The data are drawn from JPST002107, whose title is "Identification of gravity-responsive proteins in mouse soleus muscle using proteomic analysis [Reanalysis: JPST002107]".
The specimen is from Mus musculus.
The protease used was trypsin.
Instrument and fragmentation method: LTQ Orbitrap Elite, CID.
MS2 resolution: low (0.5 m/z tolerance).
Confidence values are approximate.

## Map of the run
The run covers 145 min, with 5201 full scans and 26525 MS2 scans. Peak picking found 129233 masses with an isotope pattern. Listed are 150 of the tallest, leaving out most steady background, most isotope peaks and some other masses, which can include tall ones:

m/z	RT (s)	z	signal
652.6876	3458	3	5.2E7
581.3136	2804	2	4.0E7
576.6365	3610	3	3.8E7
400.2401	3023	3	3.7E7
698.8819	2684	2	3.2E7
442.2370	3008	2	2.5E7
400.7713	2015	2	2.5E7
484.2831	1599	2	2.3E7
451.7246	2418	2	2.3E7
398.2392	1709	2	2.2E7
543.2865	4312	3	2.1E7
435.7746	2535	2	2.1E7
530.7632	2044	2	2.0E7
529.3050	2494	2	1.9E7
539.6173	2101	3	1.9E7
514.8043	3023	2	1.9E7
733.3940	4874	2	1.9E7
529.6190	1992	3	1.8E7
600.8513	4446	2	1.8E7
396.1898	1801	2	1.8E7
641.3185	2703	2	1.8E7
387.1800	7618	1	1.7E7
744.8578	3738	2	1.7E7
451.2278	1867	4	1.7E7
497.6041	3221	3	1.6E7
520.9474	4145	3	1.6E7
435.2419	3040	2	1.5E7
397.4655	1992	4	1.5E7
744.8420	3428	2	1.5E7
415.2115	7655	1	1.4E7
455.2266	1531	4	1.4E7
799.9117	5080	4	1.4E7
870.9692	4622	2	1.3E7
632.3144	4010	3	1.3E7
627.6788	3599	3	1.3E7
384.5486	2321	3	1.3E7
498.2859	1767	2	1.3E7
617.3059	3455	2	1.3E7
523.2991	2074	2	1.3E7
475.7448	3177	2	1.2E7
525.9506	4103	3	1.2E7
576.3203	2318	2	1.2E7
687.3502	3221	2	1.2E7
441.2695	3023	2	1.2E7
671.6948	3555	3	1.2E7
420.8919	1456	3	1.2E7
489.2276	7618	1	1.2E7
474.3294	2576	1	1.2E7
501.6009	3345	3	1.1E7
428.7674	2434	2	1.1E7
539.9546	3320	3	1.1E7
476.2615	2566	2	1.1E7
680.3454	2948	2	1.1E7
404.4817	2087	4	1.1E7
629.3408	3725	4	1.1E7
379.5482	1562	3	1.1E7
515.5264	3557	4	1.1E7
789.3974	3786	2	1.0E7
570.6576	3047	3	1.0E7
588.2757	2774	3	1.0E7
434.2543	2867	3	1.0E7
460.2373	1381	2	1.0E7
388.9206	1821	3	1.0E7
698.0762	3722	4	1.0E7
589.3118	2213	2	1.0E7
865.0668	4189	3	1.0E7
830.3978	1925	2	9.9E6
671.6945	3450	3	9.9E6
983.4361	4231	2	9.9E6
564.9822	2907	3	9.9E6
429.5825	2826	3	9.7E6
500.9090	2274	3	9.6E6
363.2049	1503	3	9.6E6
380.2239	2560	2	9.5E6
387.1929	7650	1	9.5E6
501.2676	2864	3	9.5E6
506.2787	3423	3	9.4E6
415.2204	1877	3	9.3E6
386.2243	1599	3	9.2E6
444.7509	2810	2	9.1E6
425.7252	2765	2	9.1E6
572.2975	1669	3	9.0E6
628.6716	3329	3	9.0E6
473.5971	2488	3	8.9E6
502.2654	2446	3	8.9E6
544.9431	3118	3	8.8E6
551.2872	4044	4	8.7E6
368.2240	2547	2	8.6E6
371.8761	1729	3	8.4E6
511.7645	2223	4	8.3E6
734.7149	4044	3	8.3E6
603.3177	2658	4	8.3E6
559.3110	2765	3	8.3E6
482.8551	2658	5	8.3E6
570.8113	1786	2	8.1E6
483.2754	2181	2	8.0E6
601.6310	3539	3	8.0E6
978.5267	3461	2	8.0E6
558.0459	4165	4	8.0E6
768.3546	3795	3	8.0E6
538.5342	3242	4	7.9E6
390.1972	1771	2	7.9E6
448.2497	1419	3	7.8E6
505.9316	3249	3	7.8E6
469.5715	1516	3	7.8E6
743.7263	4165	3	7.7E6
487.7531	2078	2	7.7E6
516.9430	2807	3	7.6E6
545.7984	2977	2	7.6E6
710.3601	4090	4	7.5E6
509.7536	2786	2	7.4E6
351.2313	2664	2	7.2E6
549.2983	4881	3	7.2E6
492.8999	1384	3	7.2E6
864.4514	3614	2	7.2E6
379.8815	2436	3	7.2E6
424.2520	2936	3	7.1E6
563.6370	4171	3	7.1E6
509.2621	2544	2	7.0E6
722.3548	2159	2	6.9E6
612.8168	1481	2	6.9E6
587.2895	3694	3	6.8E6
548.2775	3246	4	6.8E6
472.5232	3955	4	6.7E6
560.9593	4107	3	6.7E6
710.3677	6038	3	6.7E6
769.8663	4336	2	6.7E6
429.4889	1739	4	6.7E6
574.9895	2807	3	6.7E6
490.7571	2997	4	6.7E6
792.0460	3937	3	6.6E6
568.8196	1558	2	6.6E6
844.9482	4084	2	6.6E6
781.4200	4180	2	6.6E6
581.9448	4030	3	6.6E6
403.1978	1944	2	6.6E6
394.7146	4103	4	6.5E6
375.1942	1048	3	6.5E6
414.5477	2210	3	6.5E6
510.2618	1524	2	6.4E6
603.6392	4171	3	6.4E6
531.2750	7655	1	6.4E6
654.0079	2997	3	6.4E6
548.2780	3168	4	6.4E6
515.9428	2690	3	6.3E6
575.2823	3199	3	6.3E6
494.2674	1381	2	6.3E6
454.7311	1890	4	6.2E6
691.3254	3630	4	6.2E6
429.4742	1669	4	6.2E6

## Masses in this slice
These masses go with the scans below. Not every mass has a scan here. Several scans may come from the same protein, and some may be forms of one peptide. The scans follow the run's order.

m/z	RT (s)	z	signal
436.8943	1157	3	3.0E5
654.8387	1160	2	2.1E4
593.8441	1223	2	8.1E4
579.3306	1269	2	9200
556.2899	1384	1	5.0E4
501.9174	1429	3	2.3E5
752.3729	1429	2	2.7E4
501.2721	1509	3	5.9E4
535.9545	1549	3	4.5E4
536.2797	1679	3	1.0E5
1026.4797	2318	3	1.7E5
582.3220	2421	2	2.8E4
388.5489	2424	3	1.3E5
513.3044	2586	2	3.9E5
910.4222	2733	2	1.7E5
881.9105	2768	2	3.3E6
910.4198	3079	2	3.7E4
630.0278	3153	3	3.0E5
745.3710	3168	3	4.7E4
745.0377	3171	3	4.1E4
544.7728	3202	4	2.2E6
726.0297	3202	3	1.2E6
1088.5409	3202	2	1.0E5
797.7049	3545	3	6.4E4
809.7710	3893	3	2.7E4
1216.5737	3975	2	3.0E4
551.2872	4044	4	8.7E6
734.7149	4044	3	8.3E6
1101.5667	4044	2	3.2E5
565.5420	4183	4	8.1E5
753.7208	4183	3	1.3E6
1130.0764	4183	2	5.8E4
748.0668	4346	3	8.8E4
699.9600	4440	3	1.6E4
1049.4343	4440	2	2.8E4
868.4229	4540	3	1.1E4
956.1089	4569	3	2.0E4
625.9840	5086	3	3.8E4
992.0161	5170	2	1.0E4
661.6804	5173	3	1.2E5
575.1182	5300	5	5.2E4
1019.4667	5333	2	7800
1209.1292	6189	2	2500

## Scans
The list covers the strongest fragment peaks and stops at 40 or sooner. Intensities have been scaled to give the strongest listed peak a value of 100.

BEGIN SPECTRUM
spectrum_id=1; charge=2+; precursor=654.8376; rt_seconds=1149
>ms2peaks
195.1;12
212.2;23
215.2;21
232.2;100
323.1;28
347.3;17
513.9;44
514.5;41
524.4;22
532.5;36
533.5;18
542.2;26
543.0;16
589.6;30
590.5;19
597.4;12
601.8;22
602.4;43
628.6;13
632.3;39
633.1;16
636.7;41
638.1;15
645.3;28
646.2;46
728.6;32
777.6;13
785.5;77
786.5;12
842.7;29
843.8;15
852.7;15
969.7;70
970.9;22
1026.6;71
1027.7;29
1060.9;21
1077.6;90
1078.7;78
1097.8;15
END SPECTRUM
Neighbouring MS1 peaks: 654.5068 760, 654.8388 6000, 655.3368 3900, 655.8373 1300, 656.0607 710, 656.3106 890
Peak assignments:
  232.2 y2
  347.3 y3
  532.5 y5
  728.6 y7
  785.5 y8
  969.7 y10
  1026.6 y11
  513.9 y11^2
  1097.8 y12
  212.2 b2
  524.4 b6
  1077.6 b12
  215.2 y2-17
  646.2 precursor-18^2
  786.5 y8+i
  970.9 y10+i
  1027.7 y11+i
  1078.7 b12+i
Proposed peptide: [+57.0215]-GPAGPSGPVGKDGR
Est. probability: 0.85
From: Collagen alpha-2(I) chain (Col1a2, Q01149)

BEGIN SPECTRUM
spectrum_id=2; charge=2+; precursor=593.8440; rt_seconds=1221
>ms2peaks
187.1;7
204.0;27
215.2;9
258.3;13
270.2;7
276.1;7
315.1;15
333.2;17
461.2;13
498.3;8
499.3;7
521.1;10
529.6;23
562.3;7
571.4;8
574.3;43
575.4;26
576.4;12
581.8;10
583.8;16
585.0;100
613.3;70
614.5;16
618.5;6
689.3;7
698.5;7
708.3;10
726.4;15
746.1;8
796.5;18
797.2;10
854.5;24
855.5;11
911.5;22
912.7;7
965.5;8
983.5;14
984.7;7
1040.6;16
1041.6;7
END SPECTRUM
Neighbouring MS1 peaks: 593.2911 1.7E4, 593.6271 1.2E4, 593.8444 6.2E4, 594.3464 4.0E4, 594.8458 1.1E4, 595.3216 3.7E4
Peak assignments: nothing assigned
Proposed peptide: no reliable match

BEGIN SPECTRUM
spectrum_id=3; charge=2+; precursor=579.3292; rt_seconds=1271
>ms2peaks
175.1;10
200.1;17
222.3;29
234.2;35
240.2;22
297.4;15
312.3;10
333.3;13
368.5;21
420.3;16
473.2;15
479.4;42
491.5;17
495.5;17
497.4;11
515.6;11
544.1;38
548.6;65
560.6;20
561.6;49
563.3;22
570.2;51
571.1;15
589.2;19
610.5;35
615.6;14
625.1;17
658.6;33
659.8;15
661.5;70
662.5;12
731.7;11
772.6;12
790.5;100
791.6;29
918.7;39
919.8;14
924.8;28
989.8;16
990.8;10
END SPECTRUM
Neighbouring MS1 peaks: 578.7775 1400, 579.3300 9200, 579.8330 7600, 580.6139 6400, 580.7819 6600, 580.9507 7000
Peak assignments:
  234.2 y2
  333.3 y3
  420.3 y4
  491.5 y5
  548.6 y6
  661.5 y7
  790.5 y8
  918.7 y9
  989.8 y10
  495.5 y10^2
  544.1 y11^2
  240.2 b3
  368.5 b4
  497.4 b5
  610.5 b6
  924.8 b10
  772.6 y8-18
  222.3 b3-18
  479.4 b5-18
  570.2 precursor-18^2
  662.5 y7+i
  791.6 y8+i
  919.8 y9+i
  990.8 y10+i
Proposed peptide: APAKELGASVSK
Est. probability: 0.99
From: Junctophilin-1 (Jph1, Q9ET80)

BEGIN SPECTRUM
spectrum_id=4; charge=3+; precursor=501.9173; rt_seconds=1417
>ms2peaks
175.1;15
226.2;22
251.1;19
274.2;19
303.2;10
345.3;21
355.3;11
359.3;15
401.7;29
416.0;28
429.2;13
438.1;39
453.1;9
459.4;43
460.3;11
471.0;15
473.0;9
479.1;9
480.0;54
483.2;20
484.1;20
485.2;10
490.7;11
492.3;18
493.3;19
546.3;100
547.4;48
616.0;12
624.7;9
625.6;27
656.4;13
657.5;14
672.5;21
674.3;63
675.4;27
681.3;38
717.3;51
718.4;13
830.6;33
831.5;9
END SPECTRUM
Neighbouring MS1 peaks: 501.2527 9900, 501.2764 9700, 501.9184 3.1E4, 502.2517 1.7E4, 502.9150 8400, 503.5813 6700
Peak assignments:
  175.1 y1
  274.2 y2
  345.3 y3
  459.4 y4
  546.3 y5
  674.3 y6
  681.3 y11^2
  303.2 b3
  717.3 b6
  359.3 b6^2
  830.6 b7
  416.0 b7^2
  480.0 b8^2
  616.0 b11^2
  672.5 y11-18^2
  656.4 b12-18^2 or y6-18
  460.3 y4+i
  547.4 y5+i
  675.4 y6+i
  718.4 b6+i
  831.5 b7+i
Proposed peptide: AAC[+57.0215]REEIQSNAVR
Est. probability: 0.99
From: Xin actin-binding repeat-containing protein 1 (Xirp1, O70373)

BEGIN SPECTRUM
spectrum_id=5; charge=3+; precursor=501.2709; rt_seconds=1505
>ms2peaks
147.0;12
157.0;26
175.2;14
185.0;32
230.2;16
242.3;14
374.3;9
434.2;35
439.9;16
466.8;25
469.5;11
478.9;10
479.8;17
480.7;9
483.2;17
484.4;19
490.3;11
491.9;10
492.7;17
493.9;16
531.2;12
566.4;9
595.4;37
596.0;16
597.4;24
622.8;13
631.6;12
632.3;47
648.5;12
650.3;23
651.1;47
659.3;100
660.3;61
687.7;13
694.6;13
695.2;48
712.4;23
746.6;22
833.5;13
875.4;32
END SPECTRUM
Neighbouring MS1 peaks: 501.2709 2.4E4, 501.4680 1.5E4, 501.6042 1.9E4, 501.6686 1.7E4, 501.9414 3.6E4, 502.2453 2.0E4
Peak assignments: nothing assigned
Proposed peptide: no peptide assigned

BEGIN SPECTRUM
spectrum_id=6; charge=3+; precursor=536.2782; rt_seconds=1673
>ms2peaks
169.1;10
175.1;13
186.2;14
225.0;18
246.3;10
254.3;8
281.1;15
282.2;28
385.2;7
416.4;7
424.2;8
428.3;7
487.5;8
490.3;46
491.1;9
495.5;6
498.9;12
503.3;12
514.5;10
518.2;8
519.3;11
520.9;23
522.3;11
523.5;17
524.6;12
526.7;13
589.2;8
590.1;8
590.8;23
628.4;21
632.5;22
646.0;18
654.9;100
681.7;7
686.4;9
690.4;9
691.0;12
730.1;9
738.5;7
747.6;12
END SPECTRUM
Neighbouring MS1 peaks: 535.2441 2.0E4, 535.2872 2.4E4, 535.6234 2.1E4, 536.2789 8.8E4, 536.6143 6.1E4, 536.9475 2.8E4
Peak assignments:
  175.1 y1
  522.3 y4
  490.3 y8^2
  590.8 y10^2
  654.9 y11^2
  428.3 b3
  628.4 b5
  282.2 b2-17
Proposed peptide: [+57.0215]-LKEAETRAEFAER
Est. probability: 0.50
Alternative assignments: LK[+57.0215]EAETRAEFAER, 0.35
The peaks do not settle the modification site.
From: Tropomyosin beta chain (Tpm2, P58774) (or a close relative)

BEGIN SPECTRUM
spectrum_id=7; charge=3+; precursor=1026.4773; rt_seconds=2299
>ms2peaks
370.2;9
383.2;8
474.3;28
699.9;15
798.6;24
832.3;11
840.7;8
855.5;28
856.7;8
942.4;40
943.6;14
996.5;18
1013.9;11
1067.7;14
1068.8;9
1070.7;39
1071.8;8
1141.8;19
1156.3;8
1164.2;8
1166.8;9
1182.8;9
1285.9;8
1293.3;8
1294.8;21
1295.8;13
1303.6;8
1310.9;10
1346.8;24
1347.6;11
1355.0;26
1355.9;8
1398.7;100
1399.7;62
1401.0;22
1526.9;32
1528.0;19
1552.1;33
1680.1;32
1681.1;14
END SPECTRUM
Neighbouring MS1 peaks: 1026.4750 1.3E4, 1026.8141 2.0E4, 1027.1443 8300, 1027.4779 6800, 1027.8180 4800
Peak assignments:
  474.3 y4
  798.6 y8
  855.5 y9
  942.4 y10
  1013.9 y11
  1070.7 y12
  1141.8 y13
  1285.9 y15
  1398.7 y16
  699.9 y16^2
  1526.9 y18
  1355.0 y31^2
  370.2 b5
  1067.7 b12
  1552.1 b18
  1680.1 b20
  840.7 b20^2
  856.7 y9+i
  943.6 y10+i
  1071.8 y12+i
  1399.7 y16+i
  1528.0 y18+i
  1681.1 b20+i
Proposed peptide: GPSGAP[+15.9949]GP[+15.9949]DGNKGEAGAVGAP[+15.9949]GSAGASGPGGLP[+15.9949]GER
Est. probability: 0.25
Alternative assignments: GP[+15.9949]SGAP[+15.9949]GPDGNKGEAGAVGAP[+15.9949]GSAGASGPGGLP[+15.9949]GER, 0.10
The peaks do not settle the modification site.
From: Collagen alpha-2(I) chain (Col1a2, Q01149), if the peptide is right

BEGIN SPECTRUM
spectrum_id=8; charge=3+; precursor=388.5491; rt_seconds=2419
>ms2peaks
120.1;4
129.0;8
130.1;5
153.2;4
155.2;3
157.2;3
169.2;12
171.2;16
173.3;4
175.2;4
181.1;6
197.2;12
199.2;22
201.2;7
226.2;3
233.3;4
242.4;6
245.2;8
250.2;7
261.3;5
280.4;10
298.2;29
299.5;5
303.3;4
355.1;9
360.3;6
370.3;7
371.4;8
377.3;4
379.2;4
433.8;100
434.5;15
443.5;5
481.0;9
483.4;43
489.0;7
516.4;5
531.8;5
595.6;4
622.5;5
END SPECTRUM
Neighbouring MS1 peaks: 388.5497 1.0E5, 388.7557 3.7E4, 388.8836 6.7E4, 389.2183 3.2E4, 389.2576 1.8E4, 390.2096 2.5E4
Peak assignments:
  175.2 y1
  622.5 y6
  433.8 y8^2
  483.4 y9^2
  531.8 y10^2
  355.1 y10^3
  199.2 b2
  298.2 b3
  181.1 b2-18
  171.2 a2
  120.1 immonium F
Proposed peptide: TPVPFGGPHVR
Est. probability: 0.99
From: Myozenin-3 (Myoz3, Q8R4E4)

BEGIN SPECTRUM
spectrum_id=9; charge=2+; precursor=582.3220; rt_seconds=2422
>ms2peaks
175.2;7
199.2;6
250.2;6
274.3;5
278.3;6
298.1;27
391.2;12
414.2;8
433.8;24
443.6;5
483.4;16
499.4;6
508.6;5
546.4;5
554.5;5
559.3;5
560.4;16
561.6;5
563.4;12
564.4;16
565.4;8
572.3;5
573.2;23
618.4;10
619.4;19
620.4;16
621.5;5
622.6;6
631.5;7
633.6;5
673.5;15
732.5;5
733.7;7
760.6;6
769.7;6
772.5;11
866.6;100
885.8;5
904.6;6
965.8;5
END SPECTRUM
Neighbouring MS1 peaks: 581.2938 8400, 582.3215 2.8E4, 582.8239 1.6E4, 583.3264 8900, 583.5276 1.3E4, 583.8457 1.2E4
The same neutral mass as scan 8, in a different charge state and at about the same time. Recurring here: that scan's b2, b3, y1, y8^2 and y9^2.
Peak assignments:
  175.2 y1
  274.3 y2
  866.6 y8
  433.8 y8^2
  483.4 y9^2
  199.2 b2
  298.1 b3
  573.2 precursor-18^2
Proposed peptide: TPVPFGGPHVR
Est. probability: 0.99
From: Myozenin-3 (Myoz3, Q8R4E4)

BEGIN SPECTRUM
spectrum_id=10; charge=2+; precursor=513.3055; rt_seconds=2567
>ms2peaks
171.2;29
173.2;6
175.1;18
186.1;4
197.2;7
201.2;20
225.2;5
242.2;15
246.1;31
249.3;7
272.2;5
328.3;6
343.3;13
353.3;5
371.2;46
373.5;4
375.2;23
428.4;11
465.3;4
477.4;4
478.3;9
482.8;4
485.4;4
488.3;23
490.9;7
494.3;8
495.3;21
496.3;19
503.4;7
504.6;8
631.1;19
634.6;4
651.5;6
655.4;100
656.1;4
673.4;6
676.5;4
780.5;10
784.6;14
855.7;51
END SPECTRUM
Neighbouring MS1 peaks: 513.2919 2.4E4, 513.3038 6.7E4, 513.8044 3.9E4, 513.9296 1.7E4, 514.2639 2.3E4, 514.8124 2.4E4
Peak assignments:
  655.4 y6
  328.3 y6^2
  784.6 y7
  855.7 y8
  428.4 y8^2
  478.3 y9^2
  171.2 b2
  242.2 b3
  371.2 b4
  353.3 b4-18
  343.3 a4
  504.6 precursor-18^2
Proposed peptide: AVAEPGIQLK
Est. probability: 0.70
From: Thrombospondin-4 (Thbs4, Q9Z1T2) (or a close relative), if the peptide is right

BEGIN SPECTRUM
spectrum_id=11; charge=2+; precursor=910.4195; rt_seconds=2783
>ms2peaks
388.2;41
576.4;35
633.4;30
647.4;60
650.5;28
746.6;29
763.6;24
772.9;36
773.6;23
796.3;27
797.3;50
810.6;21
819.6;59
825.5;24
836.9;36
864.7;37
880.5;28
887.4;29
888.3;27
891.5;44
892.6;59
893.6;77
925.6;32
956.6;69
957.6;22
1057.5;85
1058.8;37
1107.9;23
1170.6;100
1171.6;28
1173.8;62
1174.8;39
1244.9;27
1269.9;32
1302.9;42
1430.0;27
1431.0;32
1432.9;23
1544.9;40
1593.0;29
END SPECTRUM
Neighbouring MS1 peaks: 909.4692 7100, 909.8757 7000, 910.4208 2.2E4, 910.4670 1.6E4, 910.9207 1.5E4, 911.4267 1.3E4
Peak assignments:
  576.4 y4
  647.4 y5
  819.6 y7
  956.6 y8
  1057.5 y9
  1170.6 y10
  1269.9 y11
  1432.9 y12
  1593.0 y13
  797.3 y13^2
  388.2 b3
  650.5 b5
  763.6 b6
  864.7 b7
  1173.8 b10
  1244.9 b11
  1430.0 b12
  1544.9 b13
  633.4 b5-17
  746.6 b6-17
  957.6 y8+i
  1171.6 y10+i
  1174.8 b10+i
Proposed peptide: NIC[+57.0215]YVITHGDAK[+57.0215]DQE
Est. probability: 0.65
Alternative assignments: NIC[+57.0215]YVITHGDAKD[+57.0215]QE, 0.10
The peaks do not settle the modification site.
From: Myosin regulatory light chain 11 (Myl11, P97457), if the peptide is right

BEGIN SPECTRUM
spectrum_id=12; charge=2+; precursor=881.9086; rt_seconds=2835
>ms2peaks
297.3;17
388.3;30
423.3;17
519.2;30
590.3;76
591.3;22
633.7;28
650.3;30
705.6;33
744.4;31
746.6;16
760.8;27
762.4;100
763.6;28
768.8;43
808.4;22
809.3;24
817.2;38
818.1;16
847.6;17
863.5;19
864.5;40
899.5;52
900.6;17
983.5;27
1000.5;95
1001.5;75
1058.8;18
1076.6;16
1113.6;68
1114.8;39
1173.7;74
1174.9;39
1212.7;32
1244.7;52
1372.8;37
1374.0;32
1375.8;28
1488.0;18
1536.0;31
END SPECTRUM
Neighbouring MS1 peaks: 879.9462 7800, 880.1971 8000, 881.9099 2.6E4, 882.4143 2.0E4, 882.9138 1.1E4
Peak assignments:
  519.2 y4
  590.3 y5
  705.6 y6
  762.4 y7
  899.5 y8
  1000.5 y9
  1113.6 y10
  1212.7 y11
  1375.8 y12
  1536.0 y13
  768.8 y13^2
  388.3 b3
  650.3 b5
  763.6 b6
  864.5 b7
  1058.8 b9
  1173.7 b10
  1244.7 b11
  1372.8 b12
  1488.0 b13
  808.4 b14^2
  746.6 b6-17
  847.6 b7-17
  983.5 b8-18 or y9-17
  591.3 y5+i
  900.6 y8+i
  1114.8 y10+i
  1174.9 b10+i
  1374.0 b12+i
Proposed peptide: NIC[+57.0215]YVITHGDAKDQE
Est. probability: 0.99
From: Myosin regulatory light chain 11 (Myl11, P97457)

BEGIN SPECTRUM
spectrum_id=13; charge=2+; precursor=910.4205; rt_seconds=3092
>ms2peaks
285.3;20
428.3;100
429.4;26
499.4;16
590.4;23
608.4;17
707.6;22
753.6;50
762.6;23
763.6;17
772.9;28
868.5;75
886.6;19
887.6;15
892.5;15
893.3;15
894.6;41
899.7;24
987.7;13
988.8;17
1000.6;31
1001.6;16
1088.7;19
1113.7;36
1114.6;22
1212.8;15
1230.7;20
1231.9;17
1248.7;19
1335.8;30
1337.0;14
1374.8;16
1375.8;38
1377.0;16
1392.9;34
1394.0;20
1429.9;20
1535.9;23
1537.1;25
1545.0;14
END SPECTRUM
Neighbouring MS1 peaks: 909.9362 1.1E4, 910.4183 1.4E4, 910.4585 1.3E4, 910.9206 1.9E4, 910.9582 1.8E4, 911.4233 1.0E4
Compared with scan 12, the neutral mass is about 57.02 Da heavier. The peaks in common include that scan's y7, y8, y9, y10, y11, y12 and y13. Shifted by that mass: that scan's b5 to 707.6, b10 to 1230.7, b12 to 1429.9.
Peak assignments:
  762.6 y7
  899.7 y8
  1000.6 y9
  1113.7 y10
  1212.8 y11
  1375.8 y12
  1535.9 y13
  285.3 b2
  608.4 b4
  707.6 b5
  1230.7 b10
  1429.9 b12
  428.3 b3-17
  590.4 b4-18 or y5
  429.4 b3-17+i
  1001.6 y9+i
  1114.6 y10+i
  1231.9 b10+i
  1377.0 y12+i
  1537.1 y13+i
Proposed peptide: [+57.0215]-NIC[+57.0215]YVITHGDAKDQE
Est. probability: 0.65
From: Myosin regulatory light chain 11 (Myl11, P97457), if the peptide is right

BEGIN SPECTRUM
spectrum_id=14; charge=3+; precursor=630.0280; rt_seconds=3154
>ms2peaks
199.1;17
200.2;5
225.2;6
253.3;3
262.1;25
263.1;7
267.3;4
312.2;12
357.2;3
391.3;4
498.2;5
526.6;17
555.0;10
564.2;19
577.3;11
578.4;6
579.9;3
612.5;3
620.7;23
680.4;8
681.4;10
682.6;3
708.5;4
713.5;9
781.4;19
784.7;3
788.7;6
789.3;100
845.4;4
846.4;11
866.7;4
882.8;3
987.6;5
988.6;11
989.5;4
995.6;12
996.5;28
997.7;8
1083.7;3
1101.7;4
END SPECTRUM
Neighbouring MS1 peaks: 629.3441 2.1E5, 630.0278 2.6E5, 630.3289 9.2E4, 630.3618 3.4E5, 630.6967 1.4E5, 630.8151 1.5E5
Peak assignments:
  713.5 y6
  1083.7 y10
  789.3 y15^2
  526.6 y15^3
  845.4 y16^2
  564.2 y16^3
  199.1 b2
  312.2 b3
  708.5 b7
  391.3 b4-18
Proposed peptide: VVLPNGKPVAQ[+0.9840]APLQEAR
Est. probability: 0.40
Alternative assignments: VVLPN[+0.9840]GKPVAQAPLQEAR, 0.40
The peaks do not settle the modification site.
From: Xin actin-binding repeat-containing protein 1 (Xirp1, O70373)

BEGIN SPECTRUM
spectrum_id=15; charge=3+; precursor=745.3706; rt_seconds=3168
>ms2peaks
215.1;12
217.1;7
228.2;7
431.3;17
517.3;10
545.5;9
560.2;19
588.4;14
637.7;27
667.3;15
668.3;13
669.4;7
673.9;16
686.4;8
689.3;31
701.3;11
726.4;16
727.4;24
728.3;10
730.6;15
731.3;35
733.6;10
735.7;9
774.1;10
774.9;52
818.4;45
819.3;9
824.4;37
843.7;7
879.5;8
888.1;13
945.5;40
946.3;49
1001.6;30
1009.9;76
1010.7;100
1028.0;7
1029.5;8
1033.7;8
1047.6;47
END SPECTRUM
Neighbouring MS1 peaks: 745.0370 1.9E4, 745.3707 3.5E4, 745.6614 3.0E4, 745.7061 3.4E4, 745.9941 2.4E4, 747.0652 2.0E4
Peak assignments:
  431.3 y3
  560.2 y4
  689.3 y5
  818.4 y6
  1033.7 y8
  667.3 y10^2
  731.3 y11^2
  774.9 y12^2
  824.4 y13^2
  1010.7 y16^2
  215.1 b2
  686.4 b6
  879.5 y14-18^2
  1001.6 y16-18^2
  517.3 y8^2 or y12^3
  946.3 y7 or y15^2
  819.3 y6+i
Proposed peptide: TLEDQVSELK[+58.0055]SKEEEQQR
Est. probability: 0.20
Alternative assignments: TLEDQVSELKSK[+58.0055]EEEQQR, 0.20
The peaks do not settle the modification site.
From: Myosin-2 (Myh2, G3UW82) (or a close relative), if the peptide is right

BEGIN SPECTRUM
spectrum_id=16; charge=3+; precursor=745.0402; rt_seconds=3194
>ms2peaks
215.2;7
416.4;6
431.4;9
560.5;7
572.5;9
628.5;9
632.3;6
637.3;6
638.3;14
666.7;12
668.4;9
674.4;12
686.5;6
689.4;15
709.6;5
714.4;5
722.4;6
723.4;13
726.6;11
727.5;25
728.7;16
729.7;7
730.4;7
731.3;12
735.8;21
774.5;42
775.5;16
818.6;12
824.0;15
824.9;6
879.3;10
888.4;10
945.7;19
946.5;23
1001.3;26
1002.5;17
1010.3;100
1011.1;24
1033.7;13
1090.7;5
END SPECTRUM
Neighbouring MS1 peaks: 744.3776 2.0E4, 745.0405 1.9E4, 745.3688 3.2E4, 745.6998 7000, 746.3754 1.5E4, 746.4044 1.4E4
Peak assignments:
  431.4 y3
  560.5 y4
  689.4 y5
  818.6 y6
  946.5 y7
  1033.7 y8
  666.7 y10^2
  731.3 y11^2
  774.5 y12^2
  824.0 y13^2
  888.4 y14^2
  945.7 y15^2
  1010.3 y16^2
  215.2 b2
  686.5 b6
  879.3 y14-18^2
  1001.3 y16-18^2
Proposed peptide: TLEDQVSELK[+57.0215]SKEEEQQR
Est. probability: 0.45
Alternative assignments: TLEDQVSELKSK[+57.0215]EEEQQR, 0.15; TLEDQVSE[+57.0215]LKSKEEEQQR, 0.10
The peaks do not settle the modification site.
From: Myosin-2 (Myh2, G3UW82) (or a close relative), if the peptide is right

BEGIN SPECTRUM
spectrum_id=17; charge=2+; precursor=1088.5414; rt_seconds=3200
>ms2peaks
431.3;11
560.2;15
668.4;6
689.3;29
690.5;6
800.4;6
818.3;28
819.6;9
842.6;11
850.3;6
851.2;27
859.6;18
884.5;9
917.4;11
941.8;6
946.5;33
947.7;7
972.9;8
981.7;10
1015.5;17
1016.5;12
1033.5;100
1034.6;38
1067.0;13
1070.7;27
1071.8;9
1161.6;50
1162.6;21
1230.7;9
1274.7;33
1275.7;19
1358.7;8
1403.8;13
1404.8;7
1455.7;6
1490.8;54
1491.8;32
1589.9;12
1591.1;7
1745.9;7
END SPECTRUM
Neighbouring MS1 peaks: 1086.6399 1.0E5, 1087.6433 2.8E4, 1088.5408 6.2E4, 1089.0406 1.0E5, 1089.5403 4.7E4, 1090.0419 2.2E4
Peak assignments:
  431.3 y3
  560.2 y4
  689.3 y5
  818.3 y6
  946.5 y7
  1033.5 y8
  1161.6 y9
  1274.7 y10
  1403.8 y11
  1490.8 y12
  1589.9 y13
  859.6 y14^2
  917.4 y15^2
  981.7 y16^2
  1015.5 b9
  1230.7 b11
  1358.7 b12
  1745.9 b15
  800.4 y6-18
  850.3 y14-18^2
  668.4 b6-18
  884.5 b8-18
  947.7 y7+i
  1034.6 y8+i
  1162.6 y9+i
  1275.7 y10+i
  1404.8 y11+i
  1491.8 y12+i
Proposed peptide: TLEDQVSELKSKEEEQQR
Est. probability: 0.99
From: Myosin-2 (Myh2, G3UW82) (or a close relative)

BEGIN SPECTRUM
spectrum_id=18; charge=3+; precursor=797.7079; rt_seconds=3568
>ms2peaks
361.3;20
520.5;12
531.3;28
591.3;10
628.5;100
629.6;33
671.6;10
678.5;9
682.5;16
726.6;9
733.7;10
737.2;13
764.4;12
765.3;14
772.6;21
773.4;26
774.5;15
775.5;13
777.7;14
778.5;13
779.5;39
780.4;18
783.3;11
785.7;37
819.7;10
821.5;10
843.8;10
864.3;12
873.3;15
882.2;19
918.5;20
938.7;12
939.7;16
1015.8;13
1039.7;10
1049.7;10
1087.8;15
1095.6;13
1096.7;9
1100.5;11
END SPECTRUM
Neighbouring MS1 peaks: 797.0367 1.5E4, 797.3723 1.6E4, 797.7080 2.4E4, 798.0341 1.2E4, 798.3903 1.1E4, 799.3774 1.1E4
Peak assignments:
  361.3 y3
  531.3 y5
  628.5 y6
  938.7 y8
  1039.7 y9
  671.6 y13^2
  737.2 y14^2
  843.8 y16^2
  591.3 b5
  819.7 b7
  918.5 b8
  1049.7 b9
  882.2 b16^2
  1015.8 b19^2
  520.5 b4 or y9^2
  629.6 y6+i
Proposed peptide: KDLYANNVMSGGTTM[+15.9949]YPGIADR picked at isotope +1
Est. probability: 0.25
Alternative assignments: KDLYANN[+0.9840]VMSGGTTM[+15.9949]YPGIADR, 0.10; KDLYAN[+0.9840]NVMSGGTTM[+15.9949]YPGIADR, 0.05
From: Actin, alpha skeletal muscle (Acta1, P68134), if the peptide is right

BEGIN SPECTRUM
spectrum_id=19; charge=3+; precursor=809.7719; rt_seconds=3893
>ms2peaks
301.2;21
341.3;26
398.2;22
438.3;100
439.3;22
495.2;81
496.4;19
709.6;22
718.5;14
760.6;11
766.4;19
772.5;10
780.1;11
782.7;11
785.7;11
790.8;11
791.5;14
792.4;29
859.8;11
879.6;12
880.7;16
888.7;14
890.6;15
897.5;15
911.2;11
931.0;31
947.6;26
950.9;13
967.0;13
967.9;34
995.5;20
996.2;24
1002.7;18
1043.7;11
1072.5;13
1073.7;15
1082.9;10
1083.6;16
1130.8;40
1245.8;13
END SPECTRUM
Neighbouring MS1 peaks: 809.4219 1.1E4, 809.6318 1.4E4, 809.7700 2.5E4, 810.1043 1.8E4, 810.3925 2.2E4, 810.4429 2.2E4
Peak assignments: nothing assigned
Proposed peptide: unknown

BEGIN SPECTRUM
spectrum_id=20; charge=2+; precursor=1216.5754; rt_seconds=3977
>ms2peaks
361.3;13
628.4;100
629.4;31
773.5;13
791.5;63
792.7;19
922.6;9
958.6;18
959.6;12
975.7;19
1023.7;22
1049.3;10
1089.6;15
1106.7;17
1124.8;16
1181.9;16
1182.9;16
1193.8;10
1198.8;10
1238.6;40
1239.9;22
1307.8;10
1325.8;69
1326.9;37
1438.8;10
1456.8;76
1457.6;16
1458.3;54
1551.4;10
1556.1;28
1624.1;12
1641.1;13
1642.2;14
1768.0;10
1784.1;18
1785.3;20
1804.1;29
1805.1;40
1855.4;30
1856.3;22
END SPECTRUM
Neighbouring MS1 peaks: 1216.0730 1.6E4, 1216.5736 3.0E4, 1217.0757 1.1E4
Peak assignments:
  361.3 y3
  628.4 y6
  791.5 y7
  922.6 y8
  1023.7 y9
  1124.8 y10
  1181.9 y11
  1238.6 y12
  1325.8 y13
  1456.8 y14
  1556.1 y15
  1784.1 y17
  1805.1 b16
  773.5 y7-18
  1106.7 y10-18
  1307.8 y13-18
  1438.8 y14-18
  958.6 b8-18
  1089.6 b9-18
  1624.1 b15-18
  629.4 y6+i
  792.7 y7+i
  1326.9 y13+i
  1457.6 y14+i
  1785.3 y17+i
Proposed peptide: K[+58.0055]DLYANNVMSGGTTMYPGIADR
Est. probability: 0.35
From: Actin, alpha skeletal muscle (Acta1, P68134), if the peptide is right

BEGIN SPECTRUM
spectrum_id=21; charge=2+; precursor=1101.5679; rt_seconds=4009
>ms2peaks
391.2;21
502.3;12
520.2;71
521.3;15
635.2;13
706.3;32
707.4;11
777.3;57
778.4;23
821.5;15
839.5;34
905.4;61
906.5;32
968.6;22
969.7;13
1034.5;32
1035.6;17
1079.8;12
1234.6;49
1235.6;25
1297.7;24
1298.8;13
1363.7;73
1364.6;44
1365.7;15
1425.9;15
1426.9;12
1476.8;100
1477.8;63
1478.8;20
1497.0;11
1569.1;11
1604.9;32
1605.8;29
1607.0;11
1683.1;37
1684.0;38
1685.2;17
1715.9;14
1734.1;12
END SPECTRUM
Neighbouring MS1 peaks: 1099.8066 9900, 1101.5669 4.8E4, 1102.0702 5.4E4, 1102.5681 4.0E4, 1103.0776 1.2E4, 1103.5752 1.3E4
Peak assignments:
  391.2 y3
  520.2 y4
  635.2 y5
  706.3 y6
  777.3 y7
  905.4 y8
  1034.5 y9
  1234.6 y11
  1363.7 y12
  1476.8 y13
  1604.9 y14
  839.5 b8
  968.6 b9
  1297.7 b12
  1425.9 b13
  1497.0 b14
  1683.1 b16
  502.3 y4-18
  1715.9 y15-17
  821.5 b8-18
  521.3 y4+i
  707.4 y6+i
  778.4 y7+i
  906.5 y8+i
  969.7 b9+i
  1035.6 y9+i
  1235.6 y11+i
  1298.8 b12+i
  1364.6 y12+i
  1426.9 b13+i
  1477.8 y13+i
  1605.8 y14+i
  1684.0 b16+i
Proposed peptide: LATALQKLEEAEKAADESER
Est. probability: 0.99
From: Tropomyosin beta chain (Tpm2, P58774) (or a close relative)

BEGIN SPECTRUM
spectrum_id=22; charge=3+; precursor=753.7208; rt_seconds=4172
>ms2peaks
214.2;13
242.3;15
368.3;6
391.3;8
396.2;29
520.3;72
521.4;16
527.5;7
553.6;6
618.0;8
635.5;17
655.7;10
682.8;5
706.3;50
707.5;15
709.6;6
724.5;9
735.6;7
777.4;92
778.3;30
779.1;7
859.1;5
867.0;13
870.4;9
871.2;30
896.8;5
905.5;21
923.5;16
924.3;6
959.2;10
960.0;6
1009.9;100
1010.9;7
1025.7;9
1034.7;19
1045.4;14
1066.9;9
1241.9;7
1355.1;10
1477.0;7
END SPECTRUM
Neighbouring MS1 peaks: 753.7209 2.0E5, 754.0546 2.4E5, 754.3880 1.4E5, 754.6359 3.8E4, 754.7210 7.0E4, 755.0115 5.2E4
Compared with scan 21, this peptide measures about 57.02 Da heavier. Shared peaks include that scan's y3, y4, y5, y6, y7, y8 and y13. Moved by the same mass: scan 21's b8 to 896.8, b9 to 1025.7.
Peak assignments:
  391.3 y3
  520.3 y4
  635.5 y5
  706.3 y6
  777.4 y7
  905.5 y8
  553.6 y10^2
  618.0 y11^2
  682.8 y12^2
  1477.0 y13
  867.0 y15^2
  923.5 y16^2
  959.2 y17^2
  1009.9 y18^2
  1045.4 y19^2
  242.3 b2
  527.5 b5
  655.7 b6
  896.8 b8
  1025.7 b9
  870.4 b16^2
  214.2 a2
  1034.7 y9 or b19-17^2
  521.4 y4+i
  707.5 y6+i
  778.3 y7+i
Proposed peptide: [+57.0215]-LATALQKLEEAEKAADESER
Est. probability: 0.85
From: Tropomyosin beta chain (Tpm2, P58774) (or a close relative)

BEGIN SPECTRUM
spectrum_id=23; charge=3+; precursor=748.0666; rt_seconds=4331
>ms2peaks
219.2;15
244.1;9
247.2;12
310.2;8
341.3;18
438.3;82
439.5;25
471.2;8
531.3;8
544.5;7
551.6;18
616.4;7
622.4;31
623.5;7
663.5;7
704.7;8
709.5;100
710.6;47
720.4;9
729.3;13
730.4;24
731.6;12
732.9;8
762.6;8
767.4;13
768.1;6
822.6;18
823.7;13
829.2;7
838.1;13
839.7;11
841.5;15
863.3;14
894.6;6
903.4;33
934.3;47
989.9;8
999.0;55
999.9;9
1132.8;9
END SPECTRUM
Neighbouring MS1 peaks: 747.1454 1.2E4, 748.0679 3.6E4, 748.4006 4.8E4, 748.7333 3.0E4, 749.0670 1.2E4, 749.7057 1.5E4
Peak assignments:
  244.1 y2
  341.3 y3
  438.3 y4
  551.6 y5
  622.4 y6
  709.5 y7
  822.6 y8
  841.5 y15^2
  934.3 y17^2
  999.0 y18^2
  247.2 b2
  663.5 b6
  767.4 b13^2
  903.4 b16^2
  219.2 a2
  439.5 y4+i
  623.5 y6+i
  710.6 y7+i
Proposed peptide: VFEGETVKLEC[+57.0215]QISAIPPPK
Est. probability: 0.99
From: Myotilin (Myot, Q9JIF9)

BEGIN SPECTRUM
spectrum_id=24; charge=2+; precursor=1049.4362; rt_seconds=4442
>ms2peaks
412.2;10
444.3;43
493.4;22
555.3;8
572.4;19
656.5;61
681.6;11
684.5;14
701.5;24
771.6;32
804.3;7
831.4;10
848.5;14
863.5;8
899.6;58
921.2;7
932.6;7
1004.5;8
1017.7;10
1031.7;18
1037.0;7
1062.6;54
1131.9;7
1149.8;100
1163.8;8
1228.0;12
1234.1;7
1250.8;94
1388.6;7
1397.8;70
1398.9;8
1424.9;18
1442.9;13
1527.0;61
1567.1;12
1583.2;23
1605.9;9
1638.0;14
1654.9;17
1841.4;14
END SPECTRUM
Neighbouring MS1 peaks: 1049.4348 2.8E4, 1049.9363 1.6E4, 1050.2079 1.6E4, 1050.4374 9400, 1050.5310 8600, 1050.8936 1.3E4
Peak assignments:
  493.4 y5
  656.5 y6
  771.6 y7
  899.6 y8
  1062.6 y9
  1149.8 y10
  1250.8 y11
  1397.8 y12
  1527.0 y13
  1654.9 y14
  921.2 y15^2
  444.3 b3
  572.4 b4
  701.5 b5
  848.5 b6
  1442.9 b11
  1605.9 b12
  1131.9 y10-18
  555.3 b4-17
  684.5 b5-17
  831.4 b6-17
  932.6 b7-17
  1398.9 y12+i
Proposed peptide: C[+57.0215]PWQEFTSYQDYSSGSR
Est. probability: 0.99
From: Myozenin-3 (Myoz3, Q8R4E4)

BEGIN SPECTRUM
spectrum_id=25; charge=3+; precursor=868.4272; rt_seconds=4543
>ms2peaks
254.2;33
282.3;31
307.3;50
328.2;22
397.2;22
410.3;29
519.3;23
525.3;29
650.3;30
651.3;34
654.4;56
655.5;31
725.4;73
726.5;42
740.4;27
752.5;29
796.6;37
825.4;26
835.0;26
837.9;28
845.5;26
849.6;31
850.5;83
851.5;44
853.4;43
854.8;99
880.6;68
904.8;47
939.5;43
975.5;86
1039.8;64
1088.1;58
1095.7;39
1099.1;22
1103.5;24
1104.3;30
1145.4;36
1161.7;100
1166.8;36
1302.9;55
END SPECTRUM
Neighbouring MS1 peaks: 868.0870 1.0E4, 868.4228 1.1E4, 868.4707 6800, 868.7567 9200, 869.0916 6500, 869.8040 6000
Peak assignments:
  835.0 y14^2
  975.5 y17^2
  1145.4 y20^2
  410.3 b5
  740.4 b8
  725.4 b14^2
  837.9 b16^2
Proposed peptide: GPASPKDSPPETKRPQYSSETQSK picked at isotope +1
Est. probability: 0.40
From: Myopalladin (Mypn, Q5DTJ9), if the peptide is right

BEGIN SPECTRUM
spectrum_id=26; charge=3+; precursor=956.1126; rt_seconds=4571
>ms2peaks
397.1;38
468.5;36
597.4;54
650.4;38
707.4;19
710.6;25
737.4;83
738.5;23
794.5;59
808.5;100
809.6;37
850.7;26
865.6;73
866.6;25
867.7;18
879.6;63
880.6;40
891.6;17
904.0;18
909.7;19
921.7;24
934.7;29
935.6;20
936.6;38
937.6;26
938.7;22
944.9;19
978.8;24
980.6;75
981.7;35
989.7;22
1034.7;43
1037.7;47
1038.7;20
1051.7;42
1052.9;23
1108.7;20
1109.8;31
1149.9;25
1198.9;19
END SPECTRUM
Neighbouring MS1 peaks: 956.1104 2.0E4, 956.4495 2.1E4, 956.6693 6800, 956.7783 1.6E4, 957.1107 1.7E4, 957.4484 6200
Peak assignments: nothing assigned
Proposed peptide: none found

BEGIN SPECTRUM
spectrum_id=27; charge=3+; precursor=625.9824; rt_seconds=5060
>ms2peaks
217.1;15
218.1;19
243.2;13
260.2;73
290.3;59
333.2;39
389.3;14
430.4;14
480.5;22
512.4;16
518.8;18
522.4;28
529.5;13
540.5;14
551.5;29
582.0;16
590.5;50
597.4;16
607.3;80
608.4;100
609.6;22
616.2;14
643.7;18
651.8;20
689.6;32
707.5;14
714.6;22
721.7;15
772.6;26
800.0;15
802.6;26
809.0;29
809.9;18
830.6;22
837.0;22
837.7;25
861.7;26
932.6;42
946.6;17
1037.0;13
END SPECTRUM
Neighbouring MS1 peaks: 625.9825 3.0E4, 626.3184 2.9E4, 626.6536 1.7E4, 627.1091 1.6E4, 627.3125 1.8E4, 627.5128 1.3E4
Peak assignments:
  260.2 y2
  590.5 y5
  689.6 y6
  802.6 y7
  522.4 y9^2
  651.8 y11^2
  772.6 y13^2
  218.1 b2
  333.2 b3
  946.6 b8
  809.0 b14^2
  800.0 b14-18^2
Proposed peptide: C[+57.0215]GDLEEELKIVTNN[+0.9840]LK
Est. probability: 0.80
Alternative assignments: C[+57.0215]GDLEEELKIVTN[+0.9840]NLK, 0.20
The peaks do not settle the modification site.
From: Tropomyosin beta chain (Tpm2, P58774)

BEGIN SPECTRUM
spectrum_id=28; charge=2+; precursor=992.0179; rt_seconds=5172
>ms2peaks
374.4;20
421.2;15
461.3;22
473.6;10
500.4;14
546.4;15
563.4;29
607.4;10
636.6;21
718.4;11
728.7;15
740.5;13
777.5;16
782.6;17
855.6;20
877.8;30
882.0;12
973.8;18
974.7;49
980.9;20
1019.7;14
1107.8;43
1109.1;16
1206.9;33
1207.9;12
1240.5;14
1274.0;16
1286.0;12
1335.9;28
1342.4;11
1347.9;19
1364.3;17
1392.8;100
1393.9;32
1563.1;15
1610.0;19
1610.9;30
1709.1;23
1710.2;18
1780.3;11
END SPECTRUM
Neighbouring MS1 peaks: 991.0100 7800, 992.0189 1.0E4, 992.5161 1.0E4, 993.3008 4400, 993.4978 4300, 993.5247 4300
Peak assignments:
  374.4 y4
  473.6 y5
  636.6 y6
  877.8 y8
  1107.8 y10
  1206.9 y11
  1335.9 y12
  1392.8 y13
  1563.1 y15
  777.5 b7
  1347.9 b12
  1610.0 b14
  1709.1 b15
  1207.9 y11+i
  1393.9 y13+i
Proposed peptide: C[+57.0215]LFGLGEVDDKIYVVAGK
Est. probability: 0.99
From: Kelch-like protein 41 (Klhl41, A2AUC9)

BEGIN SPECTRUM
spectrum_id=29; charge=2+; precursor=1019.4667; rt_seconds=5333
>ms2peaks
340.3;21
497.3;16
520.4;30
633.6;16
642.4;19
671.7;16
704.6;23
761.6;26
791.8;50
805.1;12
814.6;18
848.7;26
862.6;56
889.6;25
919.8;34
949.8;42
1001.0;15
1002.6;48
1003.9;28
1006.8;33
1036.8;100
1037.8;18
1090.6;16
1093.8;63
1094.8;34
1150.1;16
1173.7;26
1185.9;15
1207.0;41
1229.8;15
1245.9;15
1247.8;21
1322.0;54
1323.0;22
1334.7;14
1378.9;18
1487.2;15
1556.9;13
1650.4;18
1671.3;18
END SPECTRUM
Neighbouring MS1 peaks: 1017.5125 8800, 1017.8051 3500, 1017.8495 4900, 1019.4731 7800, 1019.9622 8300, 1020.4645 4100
Peak assignments:
  520.4 y5
  633.6 y6
  704.6 y7
  791.8 y8
  862.6 y9
  949.8 y10
  1036.8 y11
  1322.0 y14
  1671.3 y17
  889.6 b7
  1002.6 b8
  1247.8 b11
  1334.7 b12
  1229.8 b11-18
  340.3 a2
  1037.8 y11+i
  1323.0 y14+i
Proposed peptide: [+57.0215]-YFDSFGDLSSASAIMGNAK
Est. probability: 0.55
Alternative assignments: YFDSFGD[+57.0215]LSSASAIMGNAK, 0.10; YFD[+57.0215]SFGDLSSASAIMGNAK, 0.05
The peaks do not settle the modification site.
From: Beta-globin (Hbb-bs, A8DUK4), if the peptide is right

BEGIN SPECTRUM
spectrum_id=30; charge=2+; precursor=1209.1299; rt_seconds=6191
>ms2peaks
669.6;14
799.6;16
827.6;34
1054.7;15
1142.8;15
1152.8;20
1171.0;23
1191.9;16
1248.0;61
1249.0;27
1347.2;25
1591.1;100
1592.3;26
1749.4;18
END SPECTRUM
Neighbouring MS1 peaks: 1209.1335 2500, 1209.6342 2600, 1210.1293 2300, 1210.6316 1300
Peak assignments:
  1248.0 y11
  1347.2 y12
  1591.1 y14
  1749.4 y16
  669.6 b6
  827.6 b8
  1171.0 b11
  1054.7 b10-17
  1152.8 b11-18
  799.6 a8
  1142.8 a11
  1249.0 y11+i
  1592.3 y14+i
Proposed peptide: EAIFHAGTPFVPESFSGLELLR
Est. probability: 0.60
From: Myozenin-3 (Myoz3, Q8R4E4), if the peptide is right

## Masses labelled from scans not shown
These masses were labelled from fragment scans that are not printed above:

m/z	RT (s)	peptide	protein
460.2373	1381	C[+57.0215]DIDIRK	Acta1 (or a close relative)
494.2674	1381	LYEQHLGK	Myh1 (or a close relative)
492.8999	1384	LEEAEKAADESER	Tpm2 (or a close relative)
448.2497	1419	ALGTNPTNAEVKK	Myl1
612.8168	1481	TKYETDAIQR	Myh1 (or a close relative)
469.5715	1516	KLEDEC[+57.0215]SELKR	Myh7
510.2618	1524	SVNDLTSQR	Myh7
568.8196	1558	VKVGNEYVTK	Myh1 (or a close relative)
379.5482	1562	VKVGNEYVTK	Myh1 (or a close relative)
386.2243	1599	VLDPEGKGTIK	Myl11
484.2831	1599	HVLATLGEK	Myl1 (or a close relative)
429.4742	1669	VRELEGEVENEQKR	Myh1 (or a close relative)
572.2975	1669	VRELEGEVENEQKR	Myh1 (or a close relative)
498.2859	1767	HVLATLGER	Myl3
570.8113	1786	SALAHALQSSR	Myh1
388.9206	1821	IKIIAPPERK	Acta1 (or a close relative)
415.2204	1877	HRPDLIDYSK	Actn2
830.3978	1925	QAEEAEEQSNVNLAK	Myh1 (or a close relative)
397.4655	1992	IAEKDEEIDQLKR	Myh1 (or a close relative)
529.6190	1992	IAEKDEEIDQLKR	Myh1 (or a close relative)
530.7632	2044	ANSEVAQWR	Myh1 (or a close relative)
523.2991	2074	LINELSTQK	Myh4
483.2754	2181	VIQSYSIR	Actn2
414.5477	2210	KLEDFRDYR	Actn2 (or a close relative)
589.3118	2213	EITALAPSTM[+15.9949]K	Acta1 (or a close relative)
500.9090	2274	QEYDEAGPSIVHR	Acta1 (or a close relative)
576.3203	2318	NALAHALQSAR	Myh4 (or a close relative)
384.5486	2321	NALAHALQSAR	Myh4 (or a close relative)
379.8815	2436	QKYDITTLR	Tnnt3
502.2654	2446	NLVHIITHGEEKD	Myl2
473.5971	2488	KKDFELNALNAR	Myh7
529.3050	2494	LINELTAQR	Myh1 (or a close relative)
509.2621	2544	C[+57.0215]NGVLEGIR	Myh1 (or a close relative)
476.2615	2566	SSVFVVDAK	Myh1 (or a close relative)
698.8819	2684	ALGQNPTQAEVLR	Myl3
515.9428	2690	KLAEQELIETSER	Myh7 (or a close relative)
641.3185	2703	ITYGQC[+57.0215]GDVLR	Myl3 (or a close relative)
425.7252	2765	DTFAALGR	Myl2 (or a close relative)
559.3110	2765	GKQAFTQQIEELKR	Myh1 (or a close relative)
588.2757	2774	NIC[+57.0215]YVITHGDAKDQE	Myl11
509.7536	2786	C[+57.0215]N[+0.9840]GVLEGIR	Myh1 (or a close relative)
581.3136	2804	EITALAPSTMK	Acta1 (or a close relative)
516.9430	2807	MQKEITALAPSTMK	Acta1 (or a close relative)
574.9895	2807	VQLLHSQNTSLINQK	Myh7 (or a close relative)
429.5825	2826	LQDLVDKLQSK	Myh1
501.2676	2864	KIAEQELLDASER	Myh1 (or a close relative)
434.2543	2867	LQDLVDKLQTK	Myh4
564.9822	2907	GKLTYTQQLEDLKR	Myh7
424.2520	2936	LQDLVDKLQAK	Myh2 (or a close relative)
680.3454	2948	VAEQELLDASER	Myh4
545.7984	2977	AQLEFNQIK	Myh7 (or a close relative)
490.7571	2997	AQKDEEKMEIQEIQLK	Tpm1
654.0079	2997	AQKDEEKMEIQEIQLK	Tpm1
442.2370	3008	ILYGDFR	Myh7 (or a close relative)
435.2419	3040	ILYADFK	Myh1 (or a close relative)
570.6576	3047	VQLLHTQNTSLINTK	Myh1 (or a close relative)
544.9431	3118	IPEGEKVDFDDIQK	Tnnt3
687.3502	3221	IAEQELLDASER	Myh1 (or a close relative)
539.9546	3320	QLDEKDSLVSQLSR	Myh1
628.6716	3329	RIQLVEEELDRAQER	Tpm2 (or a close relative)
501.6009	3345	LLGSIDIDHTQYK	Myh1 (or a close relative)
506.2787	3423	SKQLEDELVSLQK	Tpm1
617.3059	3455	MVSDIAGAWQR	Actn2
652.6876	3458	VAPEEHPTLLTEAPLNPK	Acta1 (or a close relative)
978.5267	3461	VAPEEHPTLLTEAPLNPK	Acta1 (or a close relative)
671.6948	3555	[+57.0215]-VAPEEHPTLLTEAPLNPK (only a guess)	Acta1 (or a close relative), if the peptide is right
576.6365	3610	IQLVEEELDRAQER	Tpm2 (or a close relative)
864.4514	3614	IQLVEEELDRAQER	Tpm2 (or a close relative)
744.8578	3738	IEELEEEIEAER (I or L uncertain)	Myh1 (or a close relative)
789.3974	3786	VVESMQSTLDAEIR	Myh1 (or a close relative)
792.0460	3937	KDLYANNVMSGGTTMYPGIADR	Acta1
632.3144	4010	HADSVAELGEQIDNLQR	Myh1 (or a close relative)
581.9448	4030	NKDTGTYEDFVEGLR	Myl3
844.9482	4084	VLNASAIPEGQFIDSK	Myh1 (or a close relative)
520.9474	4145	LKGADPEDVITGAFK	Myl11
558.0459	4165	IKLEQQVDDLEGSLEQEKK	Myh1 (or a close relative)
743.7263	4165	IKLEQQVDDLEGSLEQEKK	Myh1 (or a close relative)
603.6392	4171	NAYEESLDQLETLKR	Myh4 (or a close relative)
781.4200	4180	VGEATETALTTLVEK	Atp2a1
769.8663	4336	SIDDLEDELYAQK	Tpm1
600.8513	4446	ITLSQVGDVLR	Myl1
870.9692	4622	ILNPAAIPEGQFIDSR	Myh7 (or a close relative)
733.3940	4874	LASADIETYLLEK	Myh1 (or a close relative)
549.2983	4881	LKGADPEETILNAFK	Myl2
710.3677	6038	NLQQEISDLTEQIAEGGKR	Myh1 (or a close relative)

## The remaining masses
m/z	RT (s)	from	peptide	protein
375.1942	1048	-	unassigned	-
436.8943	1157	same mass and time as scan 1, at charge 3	[+57.0215]-GPAGPSGPVGKDGR	Col1a2
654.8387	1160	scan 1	[+57.0215]-GPAGPSGPVGKDGR	Col1a2
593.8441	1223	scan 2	unassigned	-
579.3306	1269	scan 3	APAKELGASVSK	Jph1
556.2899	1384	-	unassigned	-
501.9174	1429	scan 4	AAC[+57.0215]REEIQSNAVR	Xirp1
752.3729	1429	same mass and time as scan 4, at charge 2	AAC[+57.0215]REEIQSNAVR	Xirp1
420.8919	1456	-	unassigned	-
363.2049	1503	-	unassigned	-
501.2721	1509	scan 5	unassigned	-
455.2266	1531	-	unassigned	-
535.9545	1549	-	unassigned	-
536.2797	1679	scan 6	[+57.0215]-LKEAETRAEFAER (site uncertain)	Tpm2 (or a close relative)
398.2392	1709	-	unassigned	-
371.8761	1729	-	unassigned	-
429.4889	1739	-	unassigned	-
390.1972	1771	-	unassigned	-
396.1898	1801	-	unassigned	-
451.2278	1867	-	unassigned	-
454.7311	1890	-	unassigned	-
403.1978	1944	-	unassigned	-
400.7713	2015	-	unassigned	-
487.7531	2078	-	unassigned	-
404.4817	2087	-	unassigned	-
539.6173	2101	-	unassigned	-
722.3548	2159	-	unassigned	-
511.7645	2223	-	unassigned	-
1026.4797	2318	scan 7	GPSGAP[+15.9949]GP[+15.9949]DGNKGEAGAVGAP[+15.9949]GSAGASGPGGLP[+15.9949]GER (only a guess)	Col1a2, if the peptide is right
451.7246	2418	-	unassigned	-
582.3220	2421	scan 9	TPVPFGGPHVR	Myoz3
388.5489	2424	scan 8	TPVPFGGPHVR	Myoz3
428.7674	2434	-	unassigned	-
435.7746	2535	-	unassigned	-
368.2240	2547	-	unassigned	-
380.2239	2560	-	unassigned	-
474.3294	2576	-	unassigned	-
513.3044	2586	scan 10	AVAEPGIQLK (uncertain)	Thbs4 (or a close relative), if the peptide is right
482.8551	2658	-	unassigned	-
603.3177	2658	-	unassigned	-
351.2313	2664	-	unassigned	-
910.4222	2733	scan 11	NIC[+57.0215]YVITHGDAK[+57.0215]DQE (uncertain)	Myl11, if the peptide is right
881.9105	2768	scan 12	NIC[+57.0215]YVITHGDAKDQE	Myl11
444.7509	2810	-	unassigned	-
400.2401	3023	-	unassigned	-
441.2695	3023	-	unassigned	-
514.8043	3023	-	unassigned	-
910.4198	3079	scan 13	[+57.0215]-NIC[+57.0215]YVITHGDAKDQE (uncertain)	Myl11, if the peptide is right
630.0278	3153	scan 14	VVLPNGKPVAQ[+0.9840]APLQEAR (site uncertain)	Xirp1
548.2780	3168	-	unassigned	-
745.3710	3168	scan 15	TLEDQVSELK[+58.0055]SKEEEQQR (only a guess)	Myh2 (or a close relative), if the peptide is right
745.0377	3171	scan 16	TLEDQVSELK[+57.0215]SKEEEQQR (only a guess)	Myh2 (or a close relative), if the peptide is right
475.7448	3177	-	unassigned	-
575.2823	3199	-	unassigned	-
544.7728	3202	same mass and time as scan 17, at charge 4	TLEDQVSELKSKEEEQQR	Myh2 (or a close relative)
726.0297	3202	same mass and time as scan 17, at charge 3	TLEDQVSELKSKEEEQQR	Myh2 (or a close relative)
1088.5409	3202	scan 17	TLEDQVSELKSKEEEQQR	Myh2 (or a close relative)
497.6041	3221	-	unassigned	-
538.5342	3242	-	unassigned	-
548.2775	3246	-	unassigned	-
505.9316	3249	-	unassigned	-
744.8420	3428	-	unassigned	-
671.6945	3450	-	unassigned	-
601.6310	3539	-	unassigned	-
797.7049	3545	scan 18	KDLYANNVMSGGTTM[+15.9949]YPGIADR picked at isotope +1 (only a guess)	Acta1, if the peptide is right
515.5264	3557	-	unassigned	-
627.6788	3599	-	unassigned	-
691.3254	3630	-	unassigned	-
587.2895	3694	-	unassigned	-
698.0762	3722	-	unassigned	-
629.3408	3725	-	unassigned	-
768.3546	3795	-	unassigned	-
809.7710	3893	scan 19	unassigned	-
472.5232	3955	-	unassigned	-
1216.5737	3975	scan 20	K[+58.0055]DLYANNVMSGGTTMYPGIADR (only a guess)	Acta1, if the peptide is right
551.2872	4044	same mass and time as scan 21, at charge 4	LATALQKLEEAEKAADESER	Tpm2 (or a close relative)
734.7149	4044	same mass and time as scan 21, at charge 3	LATALQKLEEAEKAADESER	Tpm2 (or a close relative)
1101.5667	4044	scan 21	LATALQKLEEAEKAADESER	Tpm2 (or a close relative)
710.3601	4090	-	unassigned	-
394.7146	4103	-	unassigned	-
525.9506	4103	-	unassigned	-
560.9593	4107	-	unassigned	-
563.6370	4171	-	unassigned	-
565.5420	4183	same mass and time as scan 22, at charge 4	[+57.0215]-LATALQKLEEAEKAADESER	Tpm2 (or a close relative)
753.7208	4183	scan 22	[+57.0215]-LATALQKLEEAEKAADESER	Tpm2 (or a close relative)
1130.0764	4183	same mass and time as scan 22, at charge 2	[+57.0215]-LATALQKLEEAEKAADESER	Tpm2 (or a close relative)
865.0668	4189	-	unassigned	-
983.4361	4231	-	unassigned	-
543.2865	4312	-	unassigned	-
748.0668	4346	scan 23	VFEGETVKLEC[+57.0215]QISAIPPPK	Myot
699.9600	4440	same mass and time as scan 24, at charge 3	C[+57.0215]PWQEFTSYQDYSSGSR	Myoz3
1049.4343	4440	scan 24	C[+57.0215]PWQEFTSYQDYSSGSR	Myoz3
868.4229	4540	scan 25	GPASPKDSPPETKRPQYSSETQSK picked at isotope +1 (only a guess)	Mypn, if the peptide is right
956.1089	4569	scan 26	unassigned	-
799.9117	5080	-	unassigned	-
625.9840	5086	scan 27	C[+57.0215]GDLEEELKIVTNN[+0.9840]LK (site uncertain)	Tpm2
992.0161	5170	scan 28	C[+57.0215]LFGLGEVDDKIYVVAGK	Klhl41
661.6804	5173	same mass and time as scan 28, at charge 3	C[+57.0215]LFGLGEVDDKIYVVAGK	Klhl41
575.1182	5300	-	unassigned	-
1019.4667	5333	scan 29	[+57.0215]-YFDSFGDLSSASAIMGNAK (uncertain)	Hbb-bs, if the peptide is right
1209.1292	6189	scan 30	EAIFHAGTPFVPESFSGLELLR (uncertain)	Myoz3, if the peptide is right
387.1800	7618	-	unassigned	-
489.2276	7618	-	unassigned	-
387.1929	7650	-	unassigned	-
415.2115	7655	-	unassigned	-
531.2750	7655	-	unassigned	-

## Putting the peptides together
- Scans 4 and 14: 2 peptides of Xin actin-binding repeat-containing protein 1 (Xirp1, O70373). These scans cover residues 255-267 and 1007-1024 of its 1129 residues.
- Scans 6, 21, 22 and 27: 3 peptides of Tropomyosin beta chain (Tpm2, P58774). These scans cover residues 106-125, 190-205 and 232-244 of its 284 residues. 2 of the peptides could also come from a close relative.
- Scans 8, 9 and 24: 2 peptides of Myozenin-3 (Myoz3, Q8R4E4). These scans cover residues 160-176 and 191-201 of its 245 residues. Scan 30 may belong here too.